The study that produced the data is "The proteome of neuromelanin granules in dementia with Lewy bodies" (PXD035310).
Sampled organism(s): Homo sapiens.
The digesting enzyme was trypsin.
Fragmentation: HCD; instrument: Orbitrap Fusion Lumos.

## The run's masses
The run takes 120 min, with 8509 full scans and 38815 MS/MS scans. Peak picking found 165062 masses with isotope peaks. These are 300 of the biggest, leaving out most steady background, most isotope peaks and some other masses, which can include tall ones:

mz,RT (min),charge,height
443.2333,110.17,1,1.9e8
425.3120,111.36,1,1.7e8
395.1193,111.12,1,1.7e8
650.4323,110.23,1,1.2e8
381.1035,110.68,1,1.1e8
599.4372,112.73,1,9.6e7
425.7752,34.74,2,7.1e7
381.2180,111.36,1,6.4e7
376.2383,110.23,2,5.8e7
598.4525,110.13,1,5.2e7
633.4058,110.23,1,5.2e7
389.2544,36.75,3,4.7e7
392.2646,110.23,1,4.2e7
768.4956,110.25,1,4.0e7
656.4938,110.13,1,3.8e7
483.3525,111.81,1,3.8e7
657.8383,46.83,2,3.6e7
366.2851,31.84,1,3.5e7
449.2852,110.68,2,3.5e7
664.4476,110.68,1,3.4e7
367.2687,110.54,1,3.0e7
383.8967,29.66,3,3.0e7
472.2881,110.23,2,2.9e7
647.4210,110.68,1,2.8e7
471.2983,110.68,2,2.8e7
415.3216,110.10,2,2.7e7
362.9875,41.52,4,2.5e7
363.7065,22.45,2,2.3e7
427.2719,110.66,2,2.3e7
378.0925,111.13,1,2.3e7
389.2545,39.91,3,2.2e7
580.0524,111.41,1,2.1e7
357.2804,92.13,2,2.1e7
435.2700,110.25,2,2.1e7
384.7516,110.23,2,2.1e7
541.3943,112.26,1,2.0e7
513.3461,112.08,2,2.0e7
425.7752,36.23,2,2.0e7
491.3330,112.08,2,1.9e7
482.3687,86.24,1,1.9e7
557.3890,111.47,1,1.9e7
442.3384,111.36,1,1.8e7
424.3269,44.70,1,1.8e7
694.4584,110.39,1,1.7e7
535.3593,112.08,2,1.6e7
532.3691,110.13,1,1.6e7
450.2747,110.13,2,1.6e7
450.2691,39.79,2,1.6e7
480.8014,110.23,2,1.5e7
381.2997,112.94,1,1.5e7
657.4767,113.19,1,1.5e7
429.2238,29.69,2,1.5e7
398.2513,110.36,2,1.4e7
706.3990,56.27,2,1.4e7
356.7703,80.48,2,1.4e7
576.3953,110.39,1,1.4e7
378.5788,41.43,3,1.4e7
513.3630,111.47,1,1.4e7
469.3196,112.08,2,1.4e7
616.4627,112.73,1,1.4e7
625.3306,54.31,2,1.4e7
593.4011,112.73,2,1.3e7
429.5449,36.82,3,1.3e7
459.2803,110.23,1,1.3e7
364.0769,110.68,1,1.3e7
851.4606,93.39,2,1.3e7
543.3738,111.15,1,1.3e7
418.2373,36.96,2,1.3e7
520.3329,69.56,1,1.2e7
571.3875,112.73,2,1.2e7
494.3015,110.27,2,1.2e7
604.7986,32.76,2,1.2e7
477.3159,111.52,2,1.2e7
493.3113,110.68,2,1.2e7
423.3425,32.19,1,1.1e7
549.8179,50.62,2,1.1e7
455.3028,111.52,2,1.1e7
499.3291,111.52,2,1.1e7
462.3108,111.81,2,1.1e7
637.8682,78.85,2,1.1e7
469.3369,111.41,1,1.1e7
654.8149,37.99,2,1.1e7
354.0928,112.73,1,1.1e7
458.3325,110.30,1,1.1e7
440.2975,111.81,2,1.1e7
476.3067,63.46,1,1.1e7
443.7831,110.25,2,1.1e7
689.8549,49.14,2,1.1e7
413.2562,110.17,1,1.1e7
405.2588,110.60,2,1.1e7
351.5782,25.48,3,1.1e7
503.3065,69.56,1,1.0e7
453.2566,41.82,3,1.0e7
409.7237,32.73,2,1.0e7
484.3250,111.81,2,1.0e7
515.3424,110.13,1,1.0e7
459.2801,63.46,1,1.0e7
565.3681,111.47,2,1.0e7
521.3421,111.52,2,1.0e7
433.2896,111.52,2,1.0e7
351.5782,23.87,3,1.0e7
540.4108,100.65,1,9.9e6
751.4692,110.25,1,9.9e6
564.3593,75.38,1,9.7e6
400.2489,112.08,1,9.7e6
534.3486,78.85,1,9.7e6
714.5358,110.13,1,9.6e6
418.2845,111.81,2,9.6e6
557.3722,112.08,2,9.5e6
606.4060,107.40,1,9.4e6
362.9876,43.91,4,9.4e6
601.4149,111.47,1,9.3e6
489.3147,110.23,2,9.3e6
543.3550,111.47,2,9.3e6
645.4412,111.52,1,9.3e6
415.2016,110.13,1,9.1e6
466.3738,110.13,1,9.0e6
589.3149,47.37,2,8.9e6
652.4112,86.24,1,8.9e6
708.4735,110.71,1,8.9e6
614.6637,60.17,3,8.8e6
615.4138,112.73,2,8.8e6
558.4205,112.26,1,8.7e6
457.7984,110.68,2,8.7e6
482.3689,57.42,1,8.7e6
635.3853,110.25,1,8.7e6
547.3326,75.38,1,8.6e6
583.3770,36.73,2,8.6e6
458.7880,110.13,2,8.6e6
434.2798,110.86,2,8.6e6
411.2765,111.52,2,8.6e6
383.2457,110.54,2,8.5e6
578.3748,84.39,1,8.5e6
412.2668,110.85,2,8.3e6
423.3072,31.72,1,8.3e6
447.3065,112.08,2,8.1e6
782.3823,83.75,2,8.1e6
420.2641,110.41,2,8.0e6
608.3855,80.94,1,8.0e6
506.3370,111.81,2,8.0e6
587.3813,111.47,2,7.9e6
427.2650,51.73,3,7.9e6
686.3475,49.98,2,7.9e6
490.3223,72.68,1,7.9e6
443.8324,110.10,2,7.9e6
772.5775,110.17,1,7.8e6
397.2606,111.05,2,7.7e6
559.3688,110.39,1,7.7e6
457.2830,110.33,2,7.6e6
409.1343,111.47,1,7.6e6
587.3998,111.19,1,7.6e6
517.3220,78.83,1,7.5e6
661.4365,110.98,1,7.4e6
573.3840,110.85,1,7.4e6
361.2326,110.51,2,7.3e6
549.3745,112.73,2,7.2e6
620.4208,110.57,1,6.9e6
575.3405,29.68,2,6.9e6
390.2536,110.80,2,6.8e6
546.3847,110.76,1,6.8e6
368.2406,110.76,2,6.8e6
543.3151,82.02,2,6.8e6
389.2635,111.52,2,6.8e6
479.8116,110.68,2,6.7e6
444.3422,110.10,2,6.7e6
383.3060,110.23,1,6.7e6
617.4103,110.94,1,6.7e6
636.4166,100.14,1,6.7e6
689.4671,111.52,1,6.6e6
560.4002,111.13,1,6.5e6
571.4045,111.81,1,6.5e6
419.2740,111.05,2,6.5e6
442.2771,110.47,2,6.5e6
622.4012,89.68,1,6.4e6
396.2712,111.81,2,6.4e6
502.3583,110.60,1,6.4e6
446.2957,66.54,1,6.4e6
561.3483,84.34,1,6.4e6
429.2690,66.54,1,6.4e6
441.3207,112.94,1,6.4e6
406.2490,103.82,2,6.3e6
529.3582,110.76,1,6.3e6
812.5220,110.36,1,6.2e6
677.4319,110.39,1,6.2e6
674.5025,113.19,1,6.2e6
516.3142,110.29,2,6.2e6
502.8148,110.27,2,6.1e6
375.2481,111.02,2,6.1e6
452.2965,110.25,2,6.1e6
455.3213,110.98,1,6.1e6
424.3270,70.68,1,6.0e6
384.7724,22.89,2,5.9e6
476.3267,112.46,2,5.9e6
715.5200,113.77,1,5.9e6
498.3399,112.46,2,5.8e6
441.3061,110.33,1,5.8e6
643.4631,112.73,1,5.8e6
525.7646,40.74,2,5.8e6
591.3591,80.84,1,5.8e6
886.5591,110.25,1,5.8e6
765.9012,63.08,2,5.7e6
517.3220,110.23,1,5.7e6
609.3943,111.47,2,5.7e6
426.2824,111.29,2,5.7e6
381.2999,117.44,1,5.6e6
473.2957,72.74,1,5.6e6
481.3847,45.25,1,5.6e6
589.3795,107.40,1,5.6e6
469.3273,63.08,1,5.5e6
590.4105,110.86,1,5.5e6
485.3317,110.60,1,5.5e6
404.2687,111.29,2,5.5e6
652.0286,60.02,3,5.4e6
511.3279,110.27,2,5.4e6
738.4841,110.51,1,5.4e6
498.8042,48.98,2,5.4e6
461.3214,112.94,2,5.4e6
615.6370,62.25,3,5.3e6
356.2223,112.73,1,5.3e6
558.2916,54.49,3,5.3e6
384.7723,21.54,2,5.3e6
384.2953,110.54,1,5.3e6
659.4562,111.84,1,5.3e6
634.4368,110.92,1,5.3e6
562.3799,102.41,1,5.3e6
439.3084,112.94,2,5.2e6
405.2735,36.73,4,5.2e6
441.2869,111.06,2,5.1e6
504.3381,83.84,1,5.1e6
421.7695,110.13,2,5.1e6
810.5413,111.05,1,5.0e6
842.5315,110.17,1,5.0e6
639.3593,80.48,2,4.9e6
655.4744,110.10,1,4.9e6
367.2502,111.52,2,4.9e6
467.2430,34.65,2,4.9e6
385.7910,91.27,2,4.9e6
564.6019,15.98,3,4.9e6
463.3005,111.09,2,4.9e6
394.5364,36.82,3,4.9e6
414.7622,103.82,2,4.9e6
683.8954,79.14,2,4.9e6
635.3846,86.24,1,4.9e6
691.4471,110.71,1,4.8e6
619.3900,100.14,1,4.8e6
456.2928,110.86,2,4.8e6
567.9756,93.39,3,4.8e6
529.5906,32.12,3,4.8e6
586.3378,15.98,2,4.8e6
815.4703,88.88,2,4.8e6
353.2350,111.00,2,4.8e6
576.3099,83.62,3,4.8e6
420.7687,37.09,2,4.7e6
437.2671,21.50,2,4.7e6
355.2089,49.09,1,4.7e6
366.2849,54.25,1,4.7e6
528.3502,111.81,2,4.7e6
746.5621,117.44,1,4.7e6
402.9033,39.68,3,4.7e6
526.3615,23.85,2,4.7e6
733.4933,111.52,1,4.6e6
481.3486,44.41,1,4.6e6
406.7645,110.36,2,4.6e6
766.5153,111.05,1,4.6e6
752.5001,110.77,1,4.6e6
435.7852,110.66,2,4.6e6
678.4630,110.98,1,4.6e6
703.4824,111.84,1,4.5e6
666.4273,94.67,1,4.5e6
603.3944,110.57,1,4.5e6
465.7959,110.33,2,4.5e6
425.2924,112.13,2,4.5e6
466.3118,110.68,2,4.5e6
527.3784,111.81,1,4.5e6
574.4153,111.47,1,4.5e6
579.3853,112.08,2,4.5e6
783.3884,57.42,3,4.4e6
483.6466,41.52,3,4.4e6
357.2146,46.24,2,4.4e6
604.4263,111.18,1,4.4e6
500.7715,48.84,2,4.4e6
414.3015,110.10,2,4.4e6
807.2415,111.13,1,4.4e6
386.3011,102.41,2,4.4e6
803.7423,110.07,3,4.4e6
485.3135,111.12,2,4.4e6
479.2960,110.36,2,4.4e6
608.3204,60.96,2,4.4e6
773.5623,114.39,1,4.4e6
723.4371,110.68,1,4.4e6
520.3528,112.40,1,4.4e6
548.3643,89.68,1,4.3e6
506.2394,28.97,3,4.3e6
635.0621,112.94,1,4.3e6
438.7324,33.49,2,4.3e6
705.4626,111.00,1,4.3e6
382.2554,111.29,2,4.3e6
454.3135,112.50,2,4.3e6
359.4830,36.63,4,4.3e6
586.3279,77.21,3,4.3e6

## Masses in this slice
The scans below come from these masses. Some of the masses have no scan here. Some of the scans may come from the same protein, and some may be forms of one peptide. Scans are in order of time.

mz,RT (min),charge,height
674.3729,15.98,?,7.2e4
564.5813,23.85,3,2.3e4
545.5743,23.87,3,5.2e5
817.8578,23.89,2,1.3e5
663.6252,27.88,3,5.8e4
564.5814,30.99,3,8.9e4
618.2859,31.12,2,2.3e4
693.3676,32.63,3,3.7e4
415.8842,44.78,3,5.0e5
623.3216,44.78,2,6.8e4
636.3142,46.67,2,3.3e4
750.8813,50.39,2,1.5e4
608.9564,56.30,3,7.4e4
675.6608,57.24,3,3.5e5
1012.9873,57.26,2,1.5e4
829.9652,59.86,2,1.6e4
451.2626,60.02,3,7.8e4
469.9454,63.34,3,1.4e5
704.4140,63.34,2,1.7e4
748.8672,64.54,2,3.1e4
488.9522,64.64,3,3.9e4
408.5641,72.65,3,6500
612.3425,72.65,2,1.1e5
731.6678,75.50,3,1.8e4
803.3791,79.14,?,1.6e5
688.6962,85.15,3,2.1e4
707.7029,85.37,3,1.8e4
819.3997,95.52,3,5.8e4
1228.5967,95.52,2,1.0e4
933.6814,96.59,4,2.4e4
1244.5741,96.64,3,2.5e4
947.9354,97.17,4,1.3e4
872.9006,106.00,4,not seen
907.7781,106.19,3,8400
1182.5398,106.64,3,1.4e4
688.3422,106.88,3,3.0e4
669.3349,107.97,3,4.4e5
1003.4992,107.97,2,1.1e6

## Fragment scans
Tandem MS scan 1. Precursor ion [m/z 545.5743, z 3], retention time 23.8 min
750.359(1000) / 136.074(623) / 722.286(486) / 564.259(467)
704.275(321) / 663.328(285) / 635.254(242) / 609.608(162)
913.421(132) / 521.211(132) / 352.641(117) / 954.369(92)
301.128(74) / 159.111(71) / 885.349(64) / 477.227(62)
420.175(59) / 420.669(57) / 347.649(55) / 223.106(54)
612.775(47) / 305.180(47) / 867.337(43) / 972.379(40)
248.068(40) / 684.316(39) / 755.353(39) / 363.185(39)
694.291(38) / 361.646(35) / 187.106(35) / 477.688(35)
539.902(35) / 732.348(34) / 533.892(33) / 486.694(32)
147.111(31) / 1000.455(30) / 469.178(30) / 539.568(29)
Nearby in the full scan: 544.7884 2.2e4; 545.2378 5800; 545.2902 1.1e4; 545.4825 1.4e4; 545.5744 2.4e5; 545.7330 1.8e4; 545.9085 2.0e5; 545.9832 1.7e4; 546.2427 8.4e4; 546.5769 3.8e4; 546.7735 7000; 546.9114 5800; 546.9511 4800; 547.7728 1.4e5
Assigned peaks:
136.074	immonium Y
147.111	y1
159.111	internal-SV-CO
187.106	internal-SV
301.128	b2
352.641	b6-H2O^2
361.646	b6^2
363.185	y3
477.227	y4
477.688	b8-H2O^2
486.694	b8^2
521.211	b4
539.568	precursor-H2O^3
539.902	precursor-H2O^3+i
564.259	y5
635.254	b5
663.328	y6
694.291	a6
704.275	b6-H2O
722.286	b6
732.348	y7-H2O
750.359	y7
867.337	b7-H2O
885.349	b7
913.421	y8
954.369	b8-H2O
972.379	b8
1000.455	y9
Sequence: HYGYNSYSVSNSEK, probability 0.99
From: Cathepsin B (CTSB, P07858)

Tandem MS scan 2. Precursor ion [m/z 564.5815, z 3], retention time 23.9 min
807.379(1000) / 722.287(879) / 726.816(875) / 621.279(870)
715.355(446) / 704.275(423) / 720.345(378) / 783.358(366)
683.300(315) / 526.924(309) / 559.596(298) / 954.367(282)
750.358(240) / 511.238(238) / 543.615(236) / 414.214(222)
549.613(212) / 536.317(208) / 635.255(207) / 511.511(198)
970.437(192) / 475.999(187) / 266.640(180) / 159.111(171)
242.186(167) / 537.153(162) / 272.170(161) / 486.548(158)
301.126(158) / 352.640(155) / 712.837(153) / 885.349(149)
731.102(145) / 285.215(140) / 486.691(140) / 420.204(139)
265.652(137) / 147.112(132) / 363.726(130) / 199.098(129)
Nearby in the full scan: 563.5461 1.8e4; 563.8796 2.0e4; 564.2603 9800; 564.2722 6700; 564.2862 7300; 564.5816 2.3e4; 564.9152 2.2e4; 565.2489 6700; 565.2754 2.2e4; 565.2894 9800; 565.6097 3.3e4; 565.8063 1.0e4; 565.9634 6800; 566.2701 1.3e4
Relative to scan 1, this peptide measures about 57.02 Da heavier. Recurring here: scan 1's b2, b5, b6, b7, b8^2 and y1. Shifted by that mass: scan 1's y3 to 420.204, y5 to 621.279, y6 to 720.345, y7 to 807.379, y8 to 970.437.
Assigned peaks:
147.112	y1
301.126	b2
352.640	b6-H2O^2
420.204	y3
486.691	b8^2
621.279	y5
635.255	b5
704.275	b6-H2O
720.345	y6
722.287	b6
807.379	y7
885.349	b7
954.367	b8-H2O
970.437	y8
Sequence: HYGYNSYSVSNSE[Carbamidomethyl]K, probability 0.70
From: Cathepsin B (CTSB, P07858), if the peptide is right

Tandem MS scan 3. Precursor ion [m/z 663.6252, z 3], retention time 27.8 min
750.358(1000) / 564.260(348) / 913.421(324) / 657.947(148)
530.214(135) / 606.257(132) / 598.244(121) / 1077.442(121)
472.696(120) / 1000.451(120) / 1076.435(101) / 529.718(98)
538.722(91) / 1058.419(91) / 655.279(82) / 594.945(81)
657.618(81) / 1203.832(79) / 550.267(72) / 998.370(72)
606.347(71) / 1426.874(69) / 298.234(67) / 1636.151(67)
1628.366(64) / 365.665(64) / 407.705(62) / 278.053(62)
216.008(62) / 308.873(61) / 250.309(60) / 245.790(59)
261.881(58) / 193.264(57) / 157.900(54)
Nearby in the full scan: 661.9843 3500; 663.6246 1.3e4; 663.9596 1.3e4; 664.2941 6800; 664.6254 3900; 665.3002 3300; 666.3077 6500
Compared with scan 1, the neutral mass is about 354.15 Da heavier. Recurring here: scan 1's y5, y7, y8 and y9. Shifted by that mass, divided by the ion's charge: scan 1's b2 to 655.279 (b5 here), b6 to 1076.435 (b9 here), b6^2 to 538.722 (b9^2 here).
Assigned peaks:
529.718	b9-H2O^2
530.214	b9-NH3^2
538.722	b9^2
564.260	y5
655.279	b5
657.618	precursor-H2O^3
657.947	precursor-NH3^3
750.358	y7
913.421	y8
1000.451	y9
1058.419	b9-H2O
1076.435	b9
1077.442	b9+i
Sequence: [Gln->pyro-Glu]-QDKHYGYNSYSVSNSEK, probability 0.90
From: Cathepsin B (CTSB, P07858)

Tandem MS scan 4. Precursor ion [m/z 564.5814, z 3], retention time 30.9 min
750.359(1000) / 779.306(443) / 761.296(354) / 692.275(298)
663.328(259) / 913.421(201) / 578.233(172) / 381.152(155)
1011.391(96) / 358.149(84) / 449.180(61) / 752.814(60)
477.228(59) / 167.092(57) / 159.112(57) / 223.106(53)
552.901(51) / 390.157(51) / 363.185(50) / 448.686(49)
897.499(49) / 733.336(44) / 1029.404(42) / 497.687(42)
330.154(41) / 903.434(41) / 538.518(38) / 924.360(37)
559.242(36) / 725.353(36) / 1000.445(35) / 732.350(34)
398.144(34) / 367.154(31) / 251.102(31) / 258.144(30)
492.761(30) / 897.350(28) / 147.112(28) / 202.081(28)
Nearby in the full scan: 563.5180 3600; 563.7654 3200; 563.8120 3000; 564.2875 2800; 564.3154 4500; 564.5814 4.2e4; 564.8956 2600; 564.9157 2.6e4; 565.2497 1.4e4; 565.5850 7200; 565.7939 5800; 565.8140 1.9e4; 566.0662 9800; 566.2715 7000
Compared with scan 1, the neutral mass is about 57.02 Da heavier. Shared peaks include that scan's y1, y3, y4, y6, y7, y8 and y9. Moved by the same mass, divided by the ion's charge: that scan's b2 to 358.149, b4 to 578.233, b5 to 692.275, b6 to 779.306, b6^2 to 390.157.
Assigned peaks:
147.112	y1
167.092	a1
202.081	internal-NS
223.106	internal-SY-CO
251.102	internal-SY
258.144	y2-H2O
330.154	a2
358.149	b2
363.185	y3
381.152	b6-H2O^2
390.157	b6^2
477.228	y4
578.233	b4
663.328	y6
692.275	b5
732.350	y7-H2O
733.336	y7-NH3
750.359	y7
761.296	b6-H2O
779.306	b6
913.421	y8
924.360	b7-H2O
1000.445	y9
1011.391	b8-H2O
1029.404	b8
Sequence: [Carbamidomethyl]-HYGYNSYSVSNSEK, probability 0.50 or H[Carbamidomethyl]YGYNSYSVSNSEK, probability 0.20
These differ only in where the modification sits.
From: Cathepsin B (CTSB, P07858), if the peptide is right

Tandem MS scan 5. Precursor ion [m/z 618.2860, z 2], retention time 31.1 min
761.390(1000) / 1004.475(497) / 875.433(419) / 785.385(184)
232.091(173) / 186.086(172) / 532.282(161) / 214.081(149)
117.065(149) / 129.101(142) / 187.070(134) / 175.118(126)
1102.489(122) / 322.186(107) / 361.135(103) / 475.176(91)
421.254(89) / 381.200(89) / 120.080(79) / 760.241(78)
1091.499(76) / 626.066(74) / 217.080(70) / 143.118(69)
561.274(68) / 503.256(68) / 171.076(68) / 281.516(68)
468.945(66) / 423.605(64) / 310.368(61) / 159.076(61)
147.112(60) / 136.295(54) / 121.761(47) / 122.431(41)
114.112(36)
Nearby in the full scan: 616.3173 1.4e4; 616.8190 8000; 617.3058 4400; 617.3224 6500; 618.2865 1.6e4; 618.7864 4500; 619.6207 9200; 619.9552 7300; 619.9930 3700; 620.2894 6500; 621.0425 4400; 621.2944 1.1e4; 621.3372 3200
Assigned peaks:
117.065	a1
120.080	immonium F
175.118	y1
214.081	b2-H2O
217.080	internal-SE
232.091	b2
322.186	y2
361.135	b3
381.200	y6^2
421.254	y3
475.176	b4
532.282	y4-H2O
761.390	y6
875.433	y7
1004.475	y8
1091.499	y9
Sequence: [Carbamidomethyl]-SSENPNEVFR, probability 0.85
From: Ubiquitin carboxyl-terminal hydrolase 5 (USP5, P45974)

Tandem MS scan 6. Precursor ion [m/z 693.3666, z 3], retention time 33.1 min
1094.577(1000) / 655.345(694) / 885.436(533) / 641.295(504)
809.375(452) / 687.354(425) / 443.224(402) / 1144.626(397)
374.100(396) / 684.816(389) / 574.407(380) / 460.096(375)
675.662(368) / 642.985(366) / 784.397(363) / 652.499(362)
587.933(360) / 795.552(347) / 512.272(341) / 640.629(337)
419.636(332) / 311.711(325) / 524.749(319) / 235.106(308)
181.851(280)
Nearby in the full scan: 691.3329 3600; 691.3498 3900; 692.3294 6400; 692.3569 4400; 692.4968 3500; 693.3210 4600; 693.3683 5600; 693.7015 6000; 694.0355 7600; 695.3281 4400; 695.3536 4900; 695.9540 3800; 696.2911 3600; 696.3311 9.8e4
Assigned peaks:
443.224	b8^2
512.272	y8^2
655.345	b6
687.354	precursor-H2O^3
784.397	b7
885.436	b8
1094.577	y9
Sequence: RVEAAQETVADYQQTIKK, probability 0.90
From: Dynactin subunit 1 (DCTN1, Q14203)

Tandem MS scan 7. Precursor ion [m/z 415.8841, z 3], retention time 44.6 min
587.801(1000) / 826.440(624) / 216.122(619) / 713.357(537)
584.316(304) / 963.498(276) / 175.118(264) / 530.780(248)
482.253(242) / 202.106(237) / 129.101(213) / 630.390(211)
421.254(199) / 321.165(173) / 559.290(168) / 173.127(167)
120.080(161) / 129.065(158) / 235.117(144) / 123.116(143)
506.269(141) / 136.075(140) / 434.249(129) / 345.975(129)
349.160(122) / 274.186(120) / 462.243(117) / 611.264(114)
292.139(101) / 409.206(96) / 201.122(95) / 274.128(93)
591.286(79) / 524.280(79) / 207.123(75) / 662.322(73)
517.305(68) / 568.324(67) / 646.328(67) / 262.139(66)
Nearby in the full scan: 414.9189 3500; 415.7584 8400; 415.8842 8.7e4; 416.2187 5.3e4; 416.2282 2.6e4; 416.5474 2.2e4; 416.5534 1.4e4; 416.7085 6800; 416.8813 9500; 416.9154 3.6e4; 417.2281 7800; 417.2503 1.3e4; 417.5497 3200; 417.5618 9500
Assigned peaks:
120.080	immonium F
129.065	b2
136.075	immonium Y
175.118	y1
207.123	internal-PH-CO
235.117	internal-PH
274.186	y2
292.139	internal-GPH
349.160	internal-GGPH
421.254	y3
482.253	y7^2
530.780	y8^2
559.290	y9^2
584.316	y4
587.801	y10^2
662.322	b7
713.357	y5
826.440	y6
963.498	y7
Sequence: AGGPHLEYFVR, probability 0.99
From: Tyrosine 3-monooxygenase (TH, P07101)

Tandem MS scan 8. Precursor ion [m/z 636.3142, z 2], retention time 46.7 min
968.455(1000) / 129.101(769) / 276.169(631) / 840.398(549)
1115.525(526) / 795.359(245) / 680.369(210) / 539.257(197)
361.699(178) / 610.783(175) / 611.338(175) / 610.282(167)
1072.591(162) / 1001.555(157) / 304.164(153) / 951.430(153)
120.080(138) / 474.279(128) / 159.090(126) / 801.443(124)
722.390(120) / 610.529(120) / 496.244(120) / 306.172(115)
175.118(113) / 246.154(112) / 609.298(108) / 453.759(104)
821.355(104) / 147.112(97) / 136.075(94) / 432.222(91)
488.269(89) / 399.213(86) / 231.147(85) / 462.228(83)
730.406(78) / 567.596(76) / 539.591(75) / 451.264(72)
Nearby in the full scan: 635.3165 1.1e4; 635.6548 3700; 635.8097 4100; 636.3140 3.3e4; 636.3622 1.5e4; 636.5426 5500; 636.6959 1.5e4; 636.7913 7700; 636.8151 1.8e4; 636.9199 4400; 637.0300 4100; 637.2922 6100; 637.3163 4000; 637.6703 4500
Assigned peaks:
120.080	immonium F
129.101	a1
136.075	immonium Y
175.118	y1
276.169	a2
304.164	b2
432.222	b3
451.264	y3
680.369	y5
821.355	b6
840.398	y6
951.430	y7-NH3
968.455	y7
1115.525	y8
Sequence: [Carbamidomethyl]-VFQC[Carbamidomethyl]TQYIR, probability 0.80
From: Tyrosine 3-monooxygenase (TH, P07101), if the peptide is right

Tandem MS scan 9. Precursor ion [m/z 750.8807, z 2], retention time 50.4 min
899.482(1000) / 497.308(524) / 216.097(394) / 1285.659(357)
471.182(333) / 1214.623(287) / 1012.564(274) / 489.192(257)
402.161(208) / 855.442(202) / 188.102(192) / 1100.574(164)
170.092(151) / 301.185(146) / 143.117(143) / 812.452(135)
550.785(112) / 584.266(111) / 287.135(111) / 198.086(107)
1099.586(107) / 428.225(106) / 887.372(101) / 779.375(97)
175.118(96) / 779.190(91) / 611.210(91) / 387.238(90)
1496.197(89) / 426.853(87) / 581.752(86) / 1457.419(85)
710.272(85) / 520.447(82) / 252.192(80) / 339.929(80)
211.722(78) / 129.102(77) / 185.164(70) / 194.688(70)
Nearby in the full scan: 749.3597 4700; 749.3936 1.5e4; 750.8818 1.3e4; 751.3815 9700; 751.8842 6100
Assigned peaks:
129.102	y1-H2O
188.102	a2
198.086	b2-H2O
216.097	b2
287.135	b3
301.185	y3
402.161	b4
471.182	b5-H2O
489.192	b5
497.308	y5
584.266	b6-H2O
812.452	y8
887.372	b9-H2O
899.482	y9
1012.564	y10
1214.623	y12
1285.659	y13
Sequence: [Carbamidomethyl]-SAADSISESVPVGPK, probability 0.60
From: Ubiquitin carboxyl-terminal hydrolase 5 (USP5, P45974), if the peptide is right

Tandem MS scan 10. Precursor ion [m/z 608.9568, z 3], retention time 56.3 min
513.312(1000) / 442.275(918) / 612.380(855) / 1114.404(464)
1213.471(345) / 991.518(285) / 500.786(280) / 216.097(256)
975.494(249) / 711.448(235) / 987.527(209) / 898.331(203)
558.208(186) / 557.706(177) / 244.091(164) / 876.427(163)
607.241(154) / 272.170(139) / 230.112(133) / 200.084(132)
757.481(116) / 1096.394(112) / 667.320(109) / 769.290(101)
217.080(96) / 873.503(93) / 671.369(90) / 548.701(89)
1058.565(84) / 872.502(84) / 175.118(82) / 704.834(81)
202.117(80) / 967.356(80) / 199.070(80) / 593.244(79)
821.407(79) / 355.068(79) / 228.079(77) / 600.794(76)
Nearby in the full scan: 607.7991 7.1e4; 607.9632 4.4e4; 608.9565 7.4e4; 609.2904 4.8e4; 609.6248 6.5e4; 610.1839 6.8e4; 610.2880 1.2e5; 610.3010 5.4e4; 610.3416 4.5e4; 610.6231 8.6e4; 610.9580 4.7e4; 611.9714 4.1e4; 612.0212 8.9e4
Assigned peaks:
175.118	y1
199.070	internal-ES-H2O
217.080	internal-ES
272.170	y2
442.275	y4
513.312	y5
548.701	b10-H2O^2
557.706	b10^2
558.208	b10^2+i
607.241	b11^2
612.380	y6
711.448	y7
769.290	b7
898.331	b8
967.356	b9-H2O
1096.394	b10-H2O
1114.404	b10
1213.471	b11
Sequence: GQ[Deamidated]DHC[Carbamidomethyl]GIESEVVAGIPR, probability 0.90
From: Cathepsin B (CTSB, P07858)

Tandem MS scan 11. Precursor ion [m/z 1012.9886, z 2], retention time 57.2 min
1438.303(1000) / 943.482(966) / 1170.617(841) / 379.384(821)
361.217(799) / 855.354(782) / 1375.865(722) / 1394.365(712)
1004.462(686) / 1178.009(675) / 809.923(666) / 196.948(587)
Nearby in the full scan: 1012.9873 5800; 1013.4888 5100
Assigned peaks:
361.217	y3
855.354	b7
943.482	y8
1004.462	precursor-NH3^2
1170.617	y10
Sequence: FSGYREDNIPQLEDVSR, probability 0.60
From: Tyrosine 3-monooxygenase (TH, P07101), if the peptide is right

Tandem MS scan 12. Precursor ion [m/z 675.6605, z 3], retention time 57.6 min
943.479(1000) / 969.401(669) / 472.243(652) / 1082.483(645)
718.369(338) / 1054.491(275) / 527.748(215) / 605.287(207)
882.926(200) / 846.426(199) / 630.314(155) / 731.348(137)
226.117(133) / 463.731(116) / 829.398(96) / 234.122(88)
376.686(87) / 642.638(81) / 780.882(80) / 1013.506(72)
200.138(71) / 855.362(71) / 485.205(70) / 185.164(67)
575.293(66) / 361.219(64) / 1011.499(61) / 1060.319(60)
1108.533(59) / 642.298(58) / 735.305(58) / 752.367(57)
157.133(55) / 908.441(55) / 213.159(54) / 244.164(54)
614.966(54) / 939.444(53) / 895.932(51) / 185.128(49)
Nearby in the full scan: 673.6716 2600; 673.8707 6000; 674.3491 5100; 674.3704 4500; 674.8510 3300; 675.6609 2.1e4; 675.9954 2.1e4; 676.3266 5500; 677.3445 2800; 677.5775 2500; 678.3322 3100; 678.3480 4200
Assigned peaks:
226.117	internal-PQ
361.219	y3
463.731	y8-NH3^2
472.243	y8^2
485.205	b8^2
605.287	y5
718.369	y6
829.398	y7-NH3
846.426	y7
855.362	b7
895.932	y15^2
939.444	y16^2
943.479	y8
969.401	b8
1054.491	a9
1082.483	b9
Sequence: FSGYREDNIPQLEDVSR, probability 0.99
From: Tyrosine 3-monooxygenase (TH, P07101)

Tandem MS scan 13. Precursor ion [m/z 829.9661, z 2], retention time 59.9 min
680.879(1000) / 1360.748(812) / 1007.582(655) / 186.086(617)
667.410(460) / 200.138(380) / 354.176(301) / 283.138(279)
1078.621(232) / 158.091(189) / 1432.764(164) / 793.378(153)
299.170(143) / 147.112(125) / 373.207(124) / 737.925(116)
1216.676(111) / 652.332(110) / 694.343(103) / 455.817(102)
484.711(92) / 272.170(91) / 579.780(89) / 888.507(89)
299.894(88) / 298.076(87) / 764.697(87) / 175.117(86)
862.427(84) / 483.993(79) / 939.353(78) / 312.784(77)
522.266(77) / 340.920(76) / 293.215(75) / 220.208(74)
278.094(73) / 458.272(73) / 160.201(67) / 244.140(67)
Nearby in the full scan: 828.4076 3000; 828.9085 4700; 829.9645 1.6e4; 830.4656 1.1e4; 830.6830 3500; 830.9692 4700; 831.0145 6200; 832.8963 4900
Assigned peaks:
147.112	y1
158.091	a2
186.086	b2
283.138	internal-PGQ
299.170	b3
354.176	internal-PGQA
652.332	b7
667.410	y7
680.879	y15^2
1007.582	y11
1078.621	y12
1360.748	y15
Sequence: [Carbamidomethyl]-GAIPGQAPGSVPGPGLVK, probability 0.35
From: Dynactin subunit 1 (DCTN1, Q14203), if the peptide is right

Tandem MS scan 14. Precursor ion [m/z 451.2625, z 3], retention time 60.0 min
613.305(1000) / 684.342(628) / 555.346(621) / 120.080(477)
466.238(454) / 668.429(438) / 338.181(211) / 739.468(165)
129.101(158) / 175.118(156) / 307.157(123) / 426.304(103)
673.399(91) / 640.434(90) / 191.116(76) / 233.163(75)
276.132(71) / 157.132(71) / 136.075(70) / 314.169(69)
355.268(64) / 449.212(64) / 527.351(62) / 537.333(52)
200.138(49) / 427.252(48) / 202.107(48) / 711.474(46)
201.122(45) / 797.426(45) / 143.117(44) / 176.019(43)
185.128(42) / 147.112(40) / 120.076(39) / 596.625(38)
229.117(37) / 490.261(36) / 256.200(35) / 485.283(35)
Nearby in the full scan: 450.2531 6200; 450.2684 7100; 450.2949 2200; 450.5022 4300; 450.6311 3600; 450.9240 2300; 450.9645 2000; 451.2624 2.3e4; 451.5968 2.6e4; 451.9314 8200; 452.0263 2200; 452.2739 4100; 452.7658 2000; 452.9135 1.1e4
Assigned peaks:
120.080	immonium F
136.075	immonium Y
157.132	internal-IA-CO
175.118	y1
185.128	internal-IA
276.132	internal-FQ
307.157	y4^2
314.169	internal-IAE
338.181	y2
355.268	b3
426.304	b4
427.252	internal-LIAE
449.212	y3-NH3
466.238	y3
527.351	a5
537.333	b5-H2O
555.346	b5
613.305	y4
640.434	a6
668.429	b6
684.342	y5
711.474	a7
739.468	b7
797.426	y6
Sequence: KLIAEIAFQYR, probability 0.99
From: Tyrosine 3-monooxygenase (TH, P07101)

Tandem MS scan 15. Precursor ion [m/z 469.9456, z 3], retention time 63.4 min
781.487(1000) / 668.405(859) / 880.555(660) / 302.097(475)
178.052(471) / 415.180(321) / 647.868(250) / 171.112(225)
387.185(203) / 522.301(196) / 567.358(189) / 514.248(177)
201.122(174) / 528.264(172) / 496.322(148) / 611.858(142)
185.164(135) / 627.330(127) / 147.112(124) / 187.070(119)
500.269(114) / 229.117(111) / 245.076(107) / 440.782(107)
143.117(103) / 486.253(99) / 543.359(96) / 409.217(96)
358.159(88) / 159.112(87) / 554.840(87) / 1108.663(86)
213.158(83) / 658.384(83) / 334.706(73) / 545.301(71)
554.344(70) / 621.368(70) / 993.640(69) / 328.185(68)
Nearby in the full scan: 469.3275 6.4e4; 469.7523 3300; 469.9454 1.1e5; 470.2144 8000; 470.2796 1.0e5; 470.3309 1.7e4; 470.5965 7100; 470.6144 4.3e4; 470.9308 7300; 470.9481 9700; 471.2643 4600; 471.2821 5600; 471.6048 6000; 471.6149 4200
Assigned peaks:
143.117	a2
147.112	y1
171.112	b2
185.164	internal-IV-CO
187.070	internal-GE
201.122	internal-DI-CO
213.158	internal-IV
229.117	internal-DI
245.076	internal-ED
302.097	internal-GED
328.185	internal-DIV
334.706	y6^2
358.159	internal-EDI
387.185	a4
409.217	internal-TAHV
415.180	b4
440.782	y8^2
496.322	y4
500.269	a5
528.264	b5
554.840	y10^2
567.358	y5
627.330	b6
647.868	y12^2
668.405	y6
781.487	y7
880.555	y8
993.640	y9
1108.663	y10
Sequence: LGEDIVITAHVLK, probability 0.99
From: Acyl-coenzyme A thioesterase 13 (ACOT13, Q9NPJ3)

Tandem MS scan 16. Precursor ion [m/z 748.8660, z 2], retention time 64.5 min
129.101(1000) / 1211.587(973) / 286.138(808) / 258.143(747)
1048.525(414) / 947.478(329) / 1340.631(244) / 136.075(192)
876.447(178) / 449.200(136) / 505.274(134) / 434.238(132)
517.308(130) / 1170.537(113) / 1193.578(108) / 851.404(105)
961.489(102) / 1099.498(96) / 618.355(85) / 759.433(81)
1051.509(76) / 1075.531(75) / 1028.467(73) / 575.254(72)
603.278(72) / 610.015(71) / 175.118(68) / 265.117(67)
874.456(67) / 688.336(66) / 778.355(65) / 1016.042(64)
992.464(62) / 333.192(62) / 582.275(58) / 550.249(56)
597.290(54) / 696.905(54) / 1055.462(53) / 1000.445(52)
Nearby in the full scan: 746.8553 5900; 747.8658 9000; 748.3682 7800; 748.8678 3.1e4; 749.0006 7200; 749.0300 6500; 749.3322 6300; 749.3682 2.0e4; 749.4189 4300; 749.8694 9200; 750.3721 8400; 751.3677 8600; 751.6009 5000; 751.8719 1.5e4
Assigned peaks:
129.101	a1
136.075	immonium Y
258.143	a2
265.117	internal-YT
286.138	b2
333.192	y2
434.238	y3
449.200	b3
505.274	y4
550.249	b4
597.290	y10-H2O^2
603.278	b5-H2O
618.355	y5
876.447	y7
947.478	y8
1048.525	y9
1193.578	y10-H2O
1211.587	y10
1340.631	y11
Sequence: [Carbamidomethyl]-VEYTAEEIATWK, probability 0.85
From: Tyrosine 3-monooxygenase (TH, P07101)

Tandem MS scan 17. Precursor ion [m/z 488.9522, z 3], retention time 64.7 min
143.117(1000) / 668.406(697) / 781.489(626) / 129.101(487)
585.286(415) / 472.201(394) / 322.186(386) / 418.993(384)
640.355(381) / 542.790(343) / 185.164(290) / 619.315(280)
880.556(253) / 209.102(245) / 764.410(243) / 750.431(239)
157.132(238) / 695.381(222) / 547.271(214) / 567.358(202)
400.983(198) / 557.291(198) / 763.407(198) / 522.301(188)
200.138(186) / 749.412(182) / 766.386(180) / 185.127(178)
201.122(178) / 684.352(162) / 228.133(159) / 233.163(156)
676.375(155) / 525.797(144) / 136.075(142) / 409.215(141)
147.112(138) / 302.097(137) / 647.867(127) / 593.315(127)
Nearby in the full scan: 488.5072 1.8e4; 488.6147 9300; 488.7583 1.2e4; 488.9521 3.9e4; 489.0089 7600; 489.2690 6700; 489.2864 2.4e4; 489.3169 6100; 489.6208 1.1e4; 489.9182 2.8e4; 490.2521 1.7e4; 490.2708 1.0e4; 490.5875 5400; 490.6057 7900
Relative to scan 15, this peptide measures about 57.02 Da heavier. Recurring here: that scan's y1, y5, y6, y7, y8 and y12^2. Shifted by that mass: scan 15's b2 to 228.133, b4 to 472.201, b5 to 585.286, b6 to 684.352.
Assigned peaks:
129.101	y1-H2O
143.117	a1
147.112	y1
200.138	a2
209.102	internal-AH
228.133	b2
302.097	internal-GED
409.215	internal-TAHV
472.201	b4
557.291	a5
567.358	y5
585.286	b5
647.867	y12^2
668.406	y6
684.352	b6
781.489	y7
880.556	y8
Sequence: [Carbamidomethyl]-LGEDIVITAHVLK, probability 0.75
From: Acyl-coenzyme A thioesterase 13 (ACOT13, Q9NPJ3), if the peptide is right

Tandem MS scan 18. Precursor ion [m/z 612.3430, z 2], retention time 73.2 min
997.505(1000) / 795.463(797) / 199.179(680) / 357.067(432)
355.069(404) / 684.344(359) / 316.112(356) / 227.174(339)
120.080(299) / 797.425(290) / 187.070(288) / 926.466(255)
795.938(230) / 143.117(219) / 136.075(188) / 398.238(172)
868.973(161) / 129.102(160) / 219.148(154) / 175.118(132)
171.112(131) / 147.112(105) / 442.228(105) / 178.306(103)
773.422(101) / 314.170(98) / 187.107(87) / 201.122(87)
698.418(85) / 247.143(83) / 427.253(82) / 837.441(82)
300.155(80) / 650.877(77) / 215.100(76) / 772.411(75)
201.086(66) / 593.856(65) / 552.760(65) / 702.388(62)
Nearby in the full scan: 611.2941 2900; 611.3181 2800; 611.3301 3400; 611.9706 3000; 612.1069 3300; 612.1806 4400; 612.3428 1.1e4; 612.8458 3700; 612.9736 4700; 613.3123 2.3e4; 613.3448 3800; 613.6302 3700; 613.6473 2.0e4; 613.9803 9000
Relative to scan 14, this peptide measures about 128.09 Da lighter. The peaks in common include that scan's y1, y5 and y6. Moved by the same mass: scan 14's b3 to 227.174 (b2 here), b5 to 427.253 (b4 here).
Assigned peaks:
120.080	immonium F
136.075	immonium Y
175.118	y1
199.179	a2
201.086	internal-AE
227.174	b2
314.170	internal-IAE
427.253	b4
684.344	y5
797.425	y6
926.466	y7
997.505	y8
Sequence: LIAEIAFQYR, probability 0.99
From: Tyrosine 3-monooxygenase (TH, P07101)

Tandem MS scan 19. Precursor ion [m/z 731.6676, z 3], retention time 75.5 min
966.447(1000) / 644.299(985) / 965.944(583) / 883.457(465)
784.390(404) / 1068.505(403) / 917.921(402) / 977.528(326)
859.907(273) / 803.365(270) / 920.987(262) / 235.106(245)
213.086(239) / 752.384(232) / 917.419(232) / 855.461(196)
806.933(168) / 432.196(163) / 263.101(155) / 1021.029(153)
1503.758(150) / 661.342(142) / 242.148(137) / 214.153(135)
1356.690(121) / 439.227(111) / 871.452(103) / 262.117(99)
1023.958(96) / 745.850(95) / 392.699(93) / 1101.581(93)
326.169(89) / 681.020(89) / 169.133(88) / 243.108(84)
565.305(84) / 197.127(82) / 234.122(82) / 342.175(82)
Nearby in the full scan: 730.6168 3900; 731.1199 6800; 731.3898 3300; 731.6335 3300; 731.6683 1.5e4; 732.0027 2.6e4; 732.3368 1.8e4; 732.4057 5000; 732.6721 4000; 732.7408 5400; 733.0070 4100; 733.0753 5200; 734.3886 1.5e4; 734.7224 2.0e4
Assigned peaks:
235.106	a2
263.101	b2
326.169	internal-PDL
565.305	y4
644.299	y16^3
745.850	y12^2
803.365	y13^2
859.907	y14^2
917.419	y15^2
917.921	y15^2+i
965.944	y16^2
966.447	y16^2+i
1068.505	y9
Sequence: FDPDLDLDH[Carbamidomethyl]PGFSDQVYR, probability 0.30 or FDPDLDLD[Carbamidomethyl]HPGFSDQVYR, probability 0.10
These differ only in where the modification sits.
From: Tyrosine 3-monooxygenase (TH, P07101), if the peptide is right

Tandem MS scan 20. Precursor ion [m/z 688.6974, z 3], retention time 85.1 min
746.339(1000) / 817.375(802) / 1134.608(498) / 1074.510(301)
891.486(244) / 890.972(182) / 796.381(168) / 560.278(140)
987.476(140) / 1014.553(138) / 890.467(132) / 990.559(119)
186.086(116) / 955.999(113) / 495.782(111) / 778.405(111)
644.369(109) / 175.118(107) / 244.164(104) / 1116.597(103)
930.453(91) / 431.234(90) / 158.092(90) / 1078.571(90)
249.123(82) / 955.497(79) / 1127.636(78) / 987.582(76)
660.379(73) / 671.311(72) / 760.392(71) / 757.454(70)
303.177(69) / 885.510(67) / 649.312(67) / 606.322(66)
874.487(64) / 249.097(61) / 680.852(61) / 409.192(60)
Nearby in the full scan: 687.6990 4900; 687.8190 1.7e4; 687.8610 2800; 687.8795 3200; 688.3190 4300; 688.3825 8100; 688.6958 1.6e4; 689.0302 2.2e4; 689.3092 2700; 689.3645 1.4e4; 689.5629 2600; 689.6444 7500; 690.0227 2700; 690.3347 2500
Assigned peaks:
158.092	y1-NH3
175.118	y1
303.177	y2
409.192	y7^2
431.234	y3
560.278	y4
606.322	b7
671.311	y5-H2O
746.339	y6
760.392	b9-H2O
778.405	b9
817.375	y7
891.486	b10
930.453	y8
955.497	y19^2
955.999	y19^2+i
987.476	y9
990.559	b11
1074.510	y10
1116.597	b13-H2O
1134.608	b13
Sequence: GPPPSGIATLVSGIAGEEQQR, probability 0.99
From: Dynactin subunit 1 (DCTN1, Q14203)

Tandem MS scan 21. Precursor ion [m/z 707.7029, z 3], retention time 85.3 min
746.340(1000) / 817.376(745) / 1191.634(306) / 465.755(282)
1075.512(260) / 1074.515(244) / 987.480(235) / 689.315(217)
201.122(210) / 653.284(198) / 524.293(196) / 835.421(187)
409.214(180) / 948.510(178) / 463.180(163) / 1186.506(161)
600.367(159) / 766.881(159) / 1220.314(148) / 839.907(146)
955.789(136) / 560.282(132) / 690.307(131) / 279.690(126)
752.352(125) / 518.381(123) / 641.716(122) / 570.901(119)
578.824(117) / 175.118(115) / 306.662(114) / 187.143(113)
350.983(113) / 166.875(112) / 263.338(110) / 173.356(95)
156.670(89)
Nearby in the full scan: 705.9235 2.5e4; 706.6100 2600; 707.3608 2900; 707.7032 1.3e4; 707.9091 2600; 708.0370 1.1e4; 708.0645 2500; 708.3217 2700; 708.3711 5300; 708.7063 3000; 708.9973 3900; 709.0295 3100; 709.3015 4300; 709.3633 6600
Relative to scan 20, this peptide measures about 57.02 Da heavier. The peaks in common include scan 20's y1, y4, y6, y7, y9 and y10. Shifted by that mass: that scan's b9 to 835.421, b10 to 948.510, b13 to 1191.634.
Assigned peaks:
175.118	y1
560.282	y4
689.315	y5
746.340	y6
817.376	y7
835.421	b9
948.510	b10
987.480	y9
1074.515	y10
1075.512	y10+i
1191.634	b13
Sequence: [Carbamidomethyl]-GPPPSGIATLVSGIAGEEQQR, probability 0.60
From: Dynactin subunit 1 (DCTN1, Q14203), if the peptide is right

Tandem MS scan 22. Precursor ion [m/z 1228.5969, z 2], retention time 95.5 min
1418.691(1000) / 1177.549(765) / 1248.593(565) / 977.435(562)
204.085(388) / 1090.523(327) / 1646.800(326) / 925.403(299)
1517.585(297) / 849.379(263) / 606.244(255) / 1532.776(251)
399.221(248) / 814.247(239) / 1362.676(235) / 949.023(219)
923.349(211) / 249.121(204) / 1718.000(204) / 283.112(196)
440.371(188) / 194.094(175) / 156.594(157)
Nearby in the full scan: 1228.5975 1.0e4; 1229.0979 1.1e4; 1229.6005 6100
Assigned peaks:
249.121	b2
399.221	internal-DIGL
849.379	y7
925.403	b8
977.435	y9
1090.523	y10
1177.549	y11
1248.593	y12
1418.691	y14
1646.800	y16
Sequence: TFAQFSQDIGLASLGASDEEIEK, probability 0.90
From: Tyrosine 3-monooxygenase (TH, P07101)

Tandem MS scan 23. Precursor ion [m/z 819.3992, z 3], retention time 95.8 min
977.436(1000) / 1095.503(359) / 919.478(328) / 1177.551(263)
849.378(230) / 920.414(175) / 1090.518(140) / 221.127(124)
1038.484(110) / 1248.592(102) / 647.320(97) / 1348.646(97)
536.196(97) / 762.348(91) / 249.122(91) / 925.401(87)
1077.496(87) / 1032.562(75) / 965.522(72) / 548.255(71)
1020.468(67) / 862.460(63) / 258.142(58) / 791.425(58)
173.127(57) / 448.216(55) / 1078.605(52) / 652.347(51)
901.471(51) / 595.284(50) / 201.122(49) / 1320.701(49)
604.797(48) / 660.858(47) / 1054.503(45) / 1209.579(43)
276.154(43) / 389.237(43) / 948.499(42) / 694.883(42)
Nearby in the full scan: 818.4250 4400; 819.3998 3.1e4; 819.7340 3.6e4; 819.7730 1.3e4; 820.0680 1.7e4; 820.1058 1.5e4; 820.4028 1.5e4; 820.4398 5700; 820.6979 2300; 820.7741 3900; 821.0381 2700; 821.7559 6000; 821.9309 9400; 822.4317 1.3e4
Same neutral mass as scan 22, in a different charge state and at about the same time. Recurring here: that scan's b2, b8, y7, y9, y10, y11 and y12.
Assigned peaks:
173.127	internal-SL-CO
201.122	internal-SL
221.127	a2
249.122	b2
258.142	y2-H2O
276.154	y2
389.237	y3
448.216	b4
595.284	b5
647.320	y5
762.348	y6
849.378	y7
920.414	y8
925.401	b8
977.436	y9
1020.468	b9-H2O
1038.484	b9
1077.496	b10-H2O
1090.518	y10
1095.503	b10
1177.551	y11
1248.592	y12
1348.646	b13-H2O
Sequence: TFAQFSQDIGLASLGASDEEIEK, probability 0.99
From: Tyrosine 3-monooxygenase (TH, P07101)

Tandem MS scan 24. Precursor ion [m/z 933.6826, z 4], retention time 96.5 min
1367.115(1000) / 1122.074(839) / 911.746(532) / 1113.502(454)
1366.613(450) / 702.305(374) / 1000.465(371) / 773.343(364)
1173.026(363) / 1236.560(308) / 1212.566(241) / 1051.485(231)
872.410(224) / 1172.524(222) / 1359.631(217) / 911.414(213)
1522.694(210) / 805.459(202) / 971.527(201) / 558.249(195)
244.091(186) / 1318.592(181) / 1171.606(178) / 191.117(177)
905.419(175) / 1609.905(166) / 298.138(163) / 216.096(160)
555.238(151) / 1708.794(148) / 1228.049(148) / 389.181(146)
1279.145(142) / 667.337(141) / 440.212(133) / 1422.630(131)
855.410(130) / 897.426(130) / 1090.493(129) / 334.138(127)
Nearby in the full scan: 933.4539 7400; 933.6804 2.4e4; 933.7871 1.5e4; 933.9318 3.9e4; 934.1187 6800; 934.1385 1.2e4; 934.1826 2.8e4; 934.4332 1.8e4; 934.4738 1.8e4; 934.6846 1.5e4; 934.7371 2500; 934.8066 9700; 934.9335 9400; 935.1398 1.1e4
Assigned peaks:
191.117	a2
216.096	internal-QS
244.091	internal-QD
298.138	internal-PEA
334.138	b3
389.181	internal-QPY
440.212	y8-H2O^2
702.305	b7
773.343	b8
872.410	b9
897.426	y8
911.414	y23^3
911.746	y23^3+i
1000.465	b10
1113.502	y10
1172.524	y20^2
1173.026	y20^2+i
1212.566	y11
1228.049	y21-NH3^2
1236.560	y21^2
1359.631	y12
1366.613	y23^2
1367.115	y23^2+i
1522.694	y13
1708.794	y15
Sequence: AFDPEAAAVQPYQDQTYQSVYFVSESFSDAKDK, probability 0.90
From: Tyrosine 3-monooxygenase (TH, P07101)

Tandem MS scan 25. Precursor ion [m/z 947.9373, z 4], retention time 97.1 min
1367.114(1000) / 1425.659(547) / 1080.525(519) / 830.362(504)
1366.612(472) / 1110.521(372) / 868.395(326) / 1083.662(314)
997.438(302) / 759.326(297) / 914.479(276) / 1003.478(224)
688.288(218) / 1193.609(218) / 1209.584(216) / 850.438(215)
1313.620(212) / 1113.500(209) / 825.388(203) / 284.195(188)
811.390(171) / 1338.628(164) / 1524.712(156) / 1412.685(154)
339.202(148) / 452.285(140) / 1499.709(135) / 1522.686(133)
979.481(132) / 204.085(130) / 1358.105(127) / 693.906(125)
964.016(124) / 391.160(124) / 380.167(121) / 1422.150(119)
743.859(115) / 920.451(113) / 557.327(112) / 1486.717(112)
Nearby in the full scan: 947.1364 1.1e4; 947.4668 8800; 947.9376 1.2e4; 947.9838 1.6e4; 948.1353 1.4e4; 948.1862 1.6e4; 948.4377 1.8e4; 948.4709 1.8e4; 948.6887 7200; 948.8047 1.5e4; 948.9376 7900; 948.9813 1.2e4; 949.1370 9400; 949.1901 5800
Assigned peaks:
391.160	b3
688.288	b6
759.326	b7
811.390	y14^2
830.362	b8
1113.500	y10
1358.105	y23-NH3^2
1366.612	y23^2
1367.114	y23^2+i
1522.686	y13
Sequence: [Carbamidomethyl]-AFDPEAAAVQPYQDQTYQSVYFVSESFSDAKDK, probability 0.40
From: Tyrosine 3-monooxygenase (TH, P07101), if the peptide is right

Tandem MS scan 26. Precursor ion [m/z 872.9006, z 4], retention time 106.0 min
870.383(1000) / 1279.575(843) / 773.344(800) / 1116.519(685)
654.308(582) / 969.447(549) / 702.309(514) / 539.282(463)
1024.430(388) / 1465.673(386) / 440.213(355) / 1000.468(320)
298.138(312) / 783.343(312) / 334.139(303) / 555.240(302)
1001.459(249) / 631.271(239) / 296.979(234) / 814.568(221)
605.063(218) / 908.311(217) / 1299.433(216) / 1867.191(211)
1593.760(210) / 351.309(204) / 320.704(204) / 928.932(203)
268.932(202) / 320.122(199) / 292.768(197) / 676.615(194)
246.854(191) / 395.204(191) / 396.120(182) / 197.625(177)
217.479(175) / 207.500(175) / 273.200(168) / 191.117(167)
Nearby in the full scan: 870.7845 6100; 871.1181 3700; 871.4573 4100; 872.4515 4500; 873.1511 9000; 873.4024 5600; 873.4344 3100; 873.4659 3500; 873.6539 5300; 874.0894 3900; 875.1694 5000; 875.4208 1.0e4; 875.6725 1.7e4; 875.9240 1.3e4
Relative to scan 24, the neutral mass is about 243.13 Da lighter. The peaks in common include that scan's b3, b7, b8 and b10. Shifted by that mass: that scan's y8 to 654.308 (y6 here), y10 to 870.383 (y8 here), y11 to 969.447 (y9 here), y12 to 1116.519 (y10 here), y13 to 1279.575 (y11 here).
Assigned peaks:
191.117	a2
298.138	internal-PEA
334.139	b3
440.213	internal-PEAAA
539.282	internal-PEAAAV
631.271	b6
654.308	y6
702.309	b7
773.344	b8
783.343	y7
870.383	y8
969.447	y9
1000.468	b10
1116.519	y10
1279.575	y11
1465.673	y13
1593.760	y14
Sequence: AFDPEAAAVQPYQDQTYQSVYFVSESFSDAK, probability 0.90
From: Tyrosine 3-monooxygenase (TH, P07101)

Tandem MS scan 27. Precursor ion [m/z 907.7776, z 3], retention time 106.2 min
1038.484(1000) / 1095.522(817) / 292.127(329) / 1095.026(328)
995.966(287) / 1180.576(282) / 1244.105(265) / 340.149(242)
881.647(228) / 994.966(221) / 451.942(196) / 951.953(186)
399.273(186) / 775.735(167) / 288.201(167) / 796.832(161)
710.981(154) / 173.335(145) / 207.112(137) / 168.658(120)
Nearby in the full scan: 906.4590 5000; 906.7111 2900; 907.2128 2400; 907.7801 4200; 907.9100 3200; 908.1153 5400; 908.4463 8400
Assigned peaks: -
Sequence: no peptide assigned

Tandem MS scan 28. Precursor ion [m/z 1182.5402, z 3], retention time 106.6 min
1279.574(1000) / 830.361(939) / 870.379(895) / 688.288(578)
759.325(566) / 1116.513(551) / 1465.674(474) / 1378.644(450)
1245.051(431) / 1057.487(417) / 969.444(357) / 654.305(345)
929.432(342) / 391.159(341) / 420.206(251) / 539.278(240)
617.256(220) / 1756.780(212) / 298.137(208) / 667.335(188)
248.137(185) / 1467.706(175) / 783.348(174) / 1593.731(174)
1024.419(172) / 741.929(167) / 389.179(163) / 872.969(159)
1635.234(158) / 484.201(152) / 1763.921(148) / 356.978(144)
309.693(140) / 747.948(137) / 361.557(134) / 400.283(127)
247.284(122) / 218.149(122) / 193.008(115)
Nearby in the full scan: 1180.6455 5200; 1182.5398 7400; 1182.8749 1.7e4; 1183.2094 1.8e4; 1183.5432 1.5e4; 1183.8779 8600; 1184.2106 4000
Against scan 26, the neutral mass is about 57.03 Da heavier. The peaks in common include that scan's y6, y7, y8, y9, y10, y11, y13 and y14. Moved by the same mass: that scan's b3 to 391.159, b6 to 688.288, b7 to 759.325, b8 to 830.361, b10 to 1057.487.
Assigned peaks:
218.149	y2
248.137	a2
298.137	internal-PEA
389.179	internal-QPY
391.159	b3
420.206	y4
539.278	internal-PEAAAV
617.256	b5
654.305	y6
688.288	b6
759.325	b7
783.348	y7
830.361	b8
870.379	y8
929.432	b9
969.444	y9
1057.487	b10
1116.513	y10
1245.051	y21^2
1279.574	y11
1378.644	y12
1465.674	y13
1593.731	y14
1756.780	y15
Sequence: [Carbamidomethyl]-AFDPEAAAVQPYQDQTYQSVYFVSESFSDAK, probability 0.65
From: Tyrosine 3-monooxygenase (TH, P07101), if the peptide is right

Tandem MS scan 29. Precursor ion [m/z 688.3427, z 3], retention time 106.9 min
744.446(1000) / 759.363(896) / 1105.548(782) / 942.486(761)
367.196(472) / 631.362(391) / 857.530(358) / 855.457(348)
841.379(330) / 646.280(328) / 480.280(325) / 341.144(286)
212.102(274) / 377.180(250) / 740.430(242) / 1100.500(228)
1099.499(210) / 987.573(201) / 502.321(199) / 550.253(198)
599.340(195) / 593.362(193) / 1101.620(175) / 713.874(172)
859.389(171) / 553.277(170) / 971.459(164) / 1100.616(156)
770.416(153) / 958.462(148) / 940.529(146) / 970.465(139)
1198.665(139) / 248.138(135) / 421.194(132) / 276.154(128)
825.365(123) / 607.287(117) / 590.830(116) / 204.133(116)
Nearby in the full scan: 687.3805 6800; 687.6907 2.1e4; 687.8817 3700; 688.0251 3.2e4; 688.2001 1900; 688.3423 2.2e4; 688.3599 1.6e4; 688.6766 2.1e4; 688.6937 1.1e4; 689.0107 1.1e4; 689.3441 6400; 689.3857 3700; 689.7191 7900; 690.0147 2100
Assigned peaks: -
Sequence: none found

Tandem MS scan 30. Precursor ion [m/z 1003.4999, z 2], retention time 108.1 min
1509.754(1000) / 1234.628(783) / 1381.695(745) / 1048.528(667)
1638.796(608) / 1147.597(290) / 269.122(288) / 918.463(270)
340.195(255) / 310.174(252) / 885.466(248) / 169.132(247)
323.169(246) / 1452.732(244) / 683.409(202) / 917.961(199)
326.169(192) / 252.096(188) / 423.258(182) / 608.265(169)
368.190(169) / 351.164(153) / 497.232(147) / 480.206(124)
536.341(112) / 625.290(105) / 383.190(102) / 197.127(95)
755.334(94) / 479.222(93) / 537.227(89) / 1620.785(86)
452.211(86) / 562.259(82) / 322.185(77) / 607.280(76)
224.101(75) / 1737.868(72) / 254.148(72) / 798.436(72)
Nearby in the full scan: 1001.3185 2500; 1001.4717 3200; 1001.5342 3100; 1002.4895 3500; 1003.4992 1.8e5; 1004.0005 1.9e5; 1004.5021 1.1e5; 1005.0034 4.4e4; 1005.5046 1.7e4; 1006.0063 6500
Assigned peaks:
169.132	internal-PV-CO
197.127	internal-PV
252.096	b3-NH3
254.148	internal-GPV
269.122	b3
310.174	y2
326.169	internal-PVE
340.195	a4
351.164	b4-NH3
368.190	b4
383.190	internal-GPVE
423.258	y3
479.222	b5-H2O
480.206	b5-NH3
497.232	b5
536.341	y4
537.227	b6-NH3
607.280	b7-H2O
608.265	b7-NH3
625.290	b7
683.409	y5
755.334	b8-NH3
798.436	y6
885.466	y7
917.961	y16^2
918.463	y16^2+i
1048.528	y8
1147.597	y9
1234.628	y10
1381.695	y11
1452.732	y12
1509.754	y13
1620.785	y14-H2O
1638.796	y14
1737.868	y15
Sequence: NGPVEGAFSVYSDFLLYK, probability 0.99
From: Cathepsin B (CTSB, P07858)

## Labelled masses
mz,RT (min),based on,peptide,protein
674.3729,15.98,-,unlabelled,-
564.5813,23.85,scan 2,HYGYNSYSVSNSE[Carbamidomethyl]K (uncertain),"CTSB, if the peptide is right"
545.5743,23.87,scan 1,HYGYNSYSVSNSEK,CTSB
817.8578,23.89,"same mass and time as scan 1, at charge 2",HYGYNSYSVSNSEK,CTSB
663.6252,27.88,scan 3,[Gln->pyro-Glu]-QDKHYGYNSYSVSNSEK,CTSB
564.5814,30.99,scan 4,[Carbamidomethyl]-HYGYNSYSVSNSEK (uncertain),"CTSB, if the peptide is right"
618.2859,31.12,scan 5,[Carbamidomethyl]-SSENPNEVFR,USP5
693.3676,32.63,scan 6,RVEAAQETVADYQQTIKK,DCTN1
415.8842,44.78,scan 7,AGGPHLEYFVR,TH
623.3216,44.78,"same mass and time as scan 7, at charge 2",AGGPHLEYFVR,TH
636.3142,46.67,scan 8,[Carbamidomethyl]-VFQC[Carbamidomethyl]TQYIR (uncertain),"TH, if the peptide is right"
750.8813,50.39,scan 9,[Carbamidomethyl]-SAADSISESVPVGPK (uncertain),"USP5, if the peptide is right"
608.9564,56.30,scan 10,GQ[Deamidated]DHC[Carbamidomethyl]GIESEVVAGIPR,CTSB
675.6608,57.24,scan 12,FSGYREDNIPQLEDVSR,TH
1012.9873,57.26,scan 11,FSGYREDNIPQLEDVSR (uncertain),"TH, if the peptide is right"
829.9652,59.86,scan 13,[Carbamidomethyl]-GAIPGQAPGSVPGPGLVK (only a guess),"DCTN1, if the peptide is right"
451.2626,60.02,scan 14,KLIAEIAFQYR,TH
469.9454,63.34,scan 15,LGEDIVITAHVLK,ACOT13
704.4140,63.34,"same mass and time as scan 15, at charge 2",LGEDIVITAHVLK,ACOT13
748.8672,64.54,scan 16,[Carbamidomethyl]-VEYTAEEIATWK,TH
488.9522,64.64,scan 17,[Carbamidomethyl]-LGEDIVITAHVLK (uncertain),"ACOT13, if the peptide is right"
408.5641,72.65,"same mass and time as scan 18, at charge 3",LIAEIAFQYR,TH
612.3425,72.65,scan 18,LIAEIAFQYR,TH
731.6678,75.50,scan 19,FDPDLDLDH[Carbamidomethyl]PGFSDQVYR (only a guess),"TH, if the peptide is right"
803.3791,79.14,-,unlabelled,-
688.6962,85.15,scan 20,GPPPSGIATLVSGIAGEEQQR,DCTN1
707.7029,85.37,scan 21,[Carbamidomethyl]-GPPPSGIATLVSGIAGEEQQR (uncertain),"DCTN1, if the peptide is right"
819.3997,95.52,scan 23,TFAQFSQDIGLASLGASDEEIEK,TH
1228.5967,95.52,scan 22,TFAQFSQDIGLASLGASDEEIEK,TH
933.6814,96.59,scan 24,AFDPEAAAVQPYQDQTYQSVYFVSESFSDAKDK,TH
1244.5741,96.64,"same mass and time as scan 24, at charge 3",AFDPEAAAVQPYQDQTYQSVYFVSESFSDAKDK,TH
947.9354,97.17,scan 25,[Carbamidomethyl]-AFDPEAAAVQPYQDQTYQSVYFVSESFSDAKDK (only a guess),"TH, if the peptide is right"
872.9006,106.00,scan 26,AFDPEAAAVQPYQDQTYQSVYFVSESFSDAK,TH
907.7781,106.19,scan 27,unlabelled,-
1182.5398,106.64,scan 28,[Carbamidomethyl]-AFDPEAAAVQPYQDQTYQSVYFVSESFSDAK (uncertain),"TH, if the peptide is right"
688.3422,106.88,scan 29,unlabelled,-
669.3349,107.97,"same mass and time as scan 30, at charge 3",NGPVEGAFSVYSDFLLYK,CTSB
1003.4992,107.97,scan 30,NGPVEGAFSVYSDFLLYK,CTSB

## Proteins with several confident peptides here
- Scans 1, 3, 10 and 30: 4 peptides of Cathepsin B (CTSB, P07858). These scans cover residues 221-237, 246-263 and 315-331 of its 339 residues. Scans 2 and 4 may belong here too.
- Scans 6 and 20: 2 peptides of Dynactin subunit 1 (DCTN1, Q14203). These scans cover residues 502-519 and 1050-1070 of its 1278 residues. Scans 13 and 21 may belong here too.
- Scans 7, 12, 14, 16, 18, 22, 23, 24 and 26: 8 peptides of Tyrosine 3-monooxygenase (TH, P07101). These scans cover residues 154-164, 235-245, 253-264, 292-308, 374-396 and 442-474 of its 528 residues. Scans 8, 11, 19, 25 and 28 may belong here too.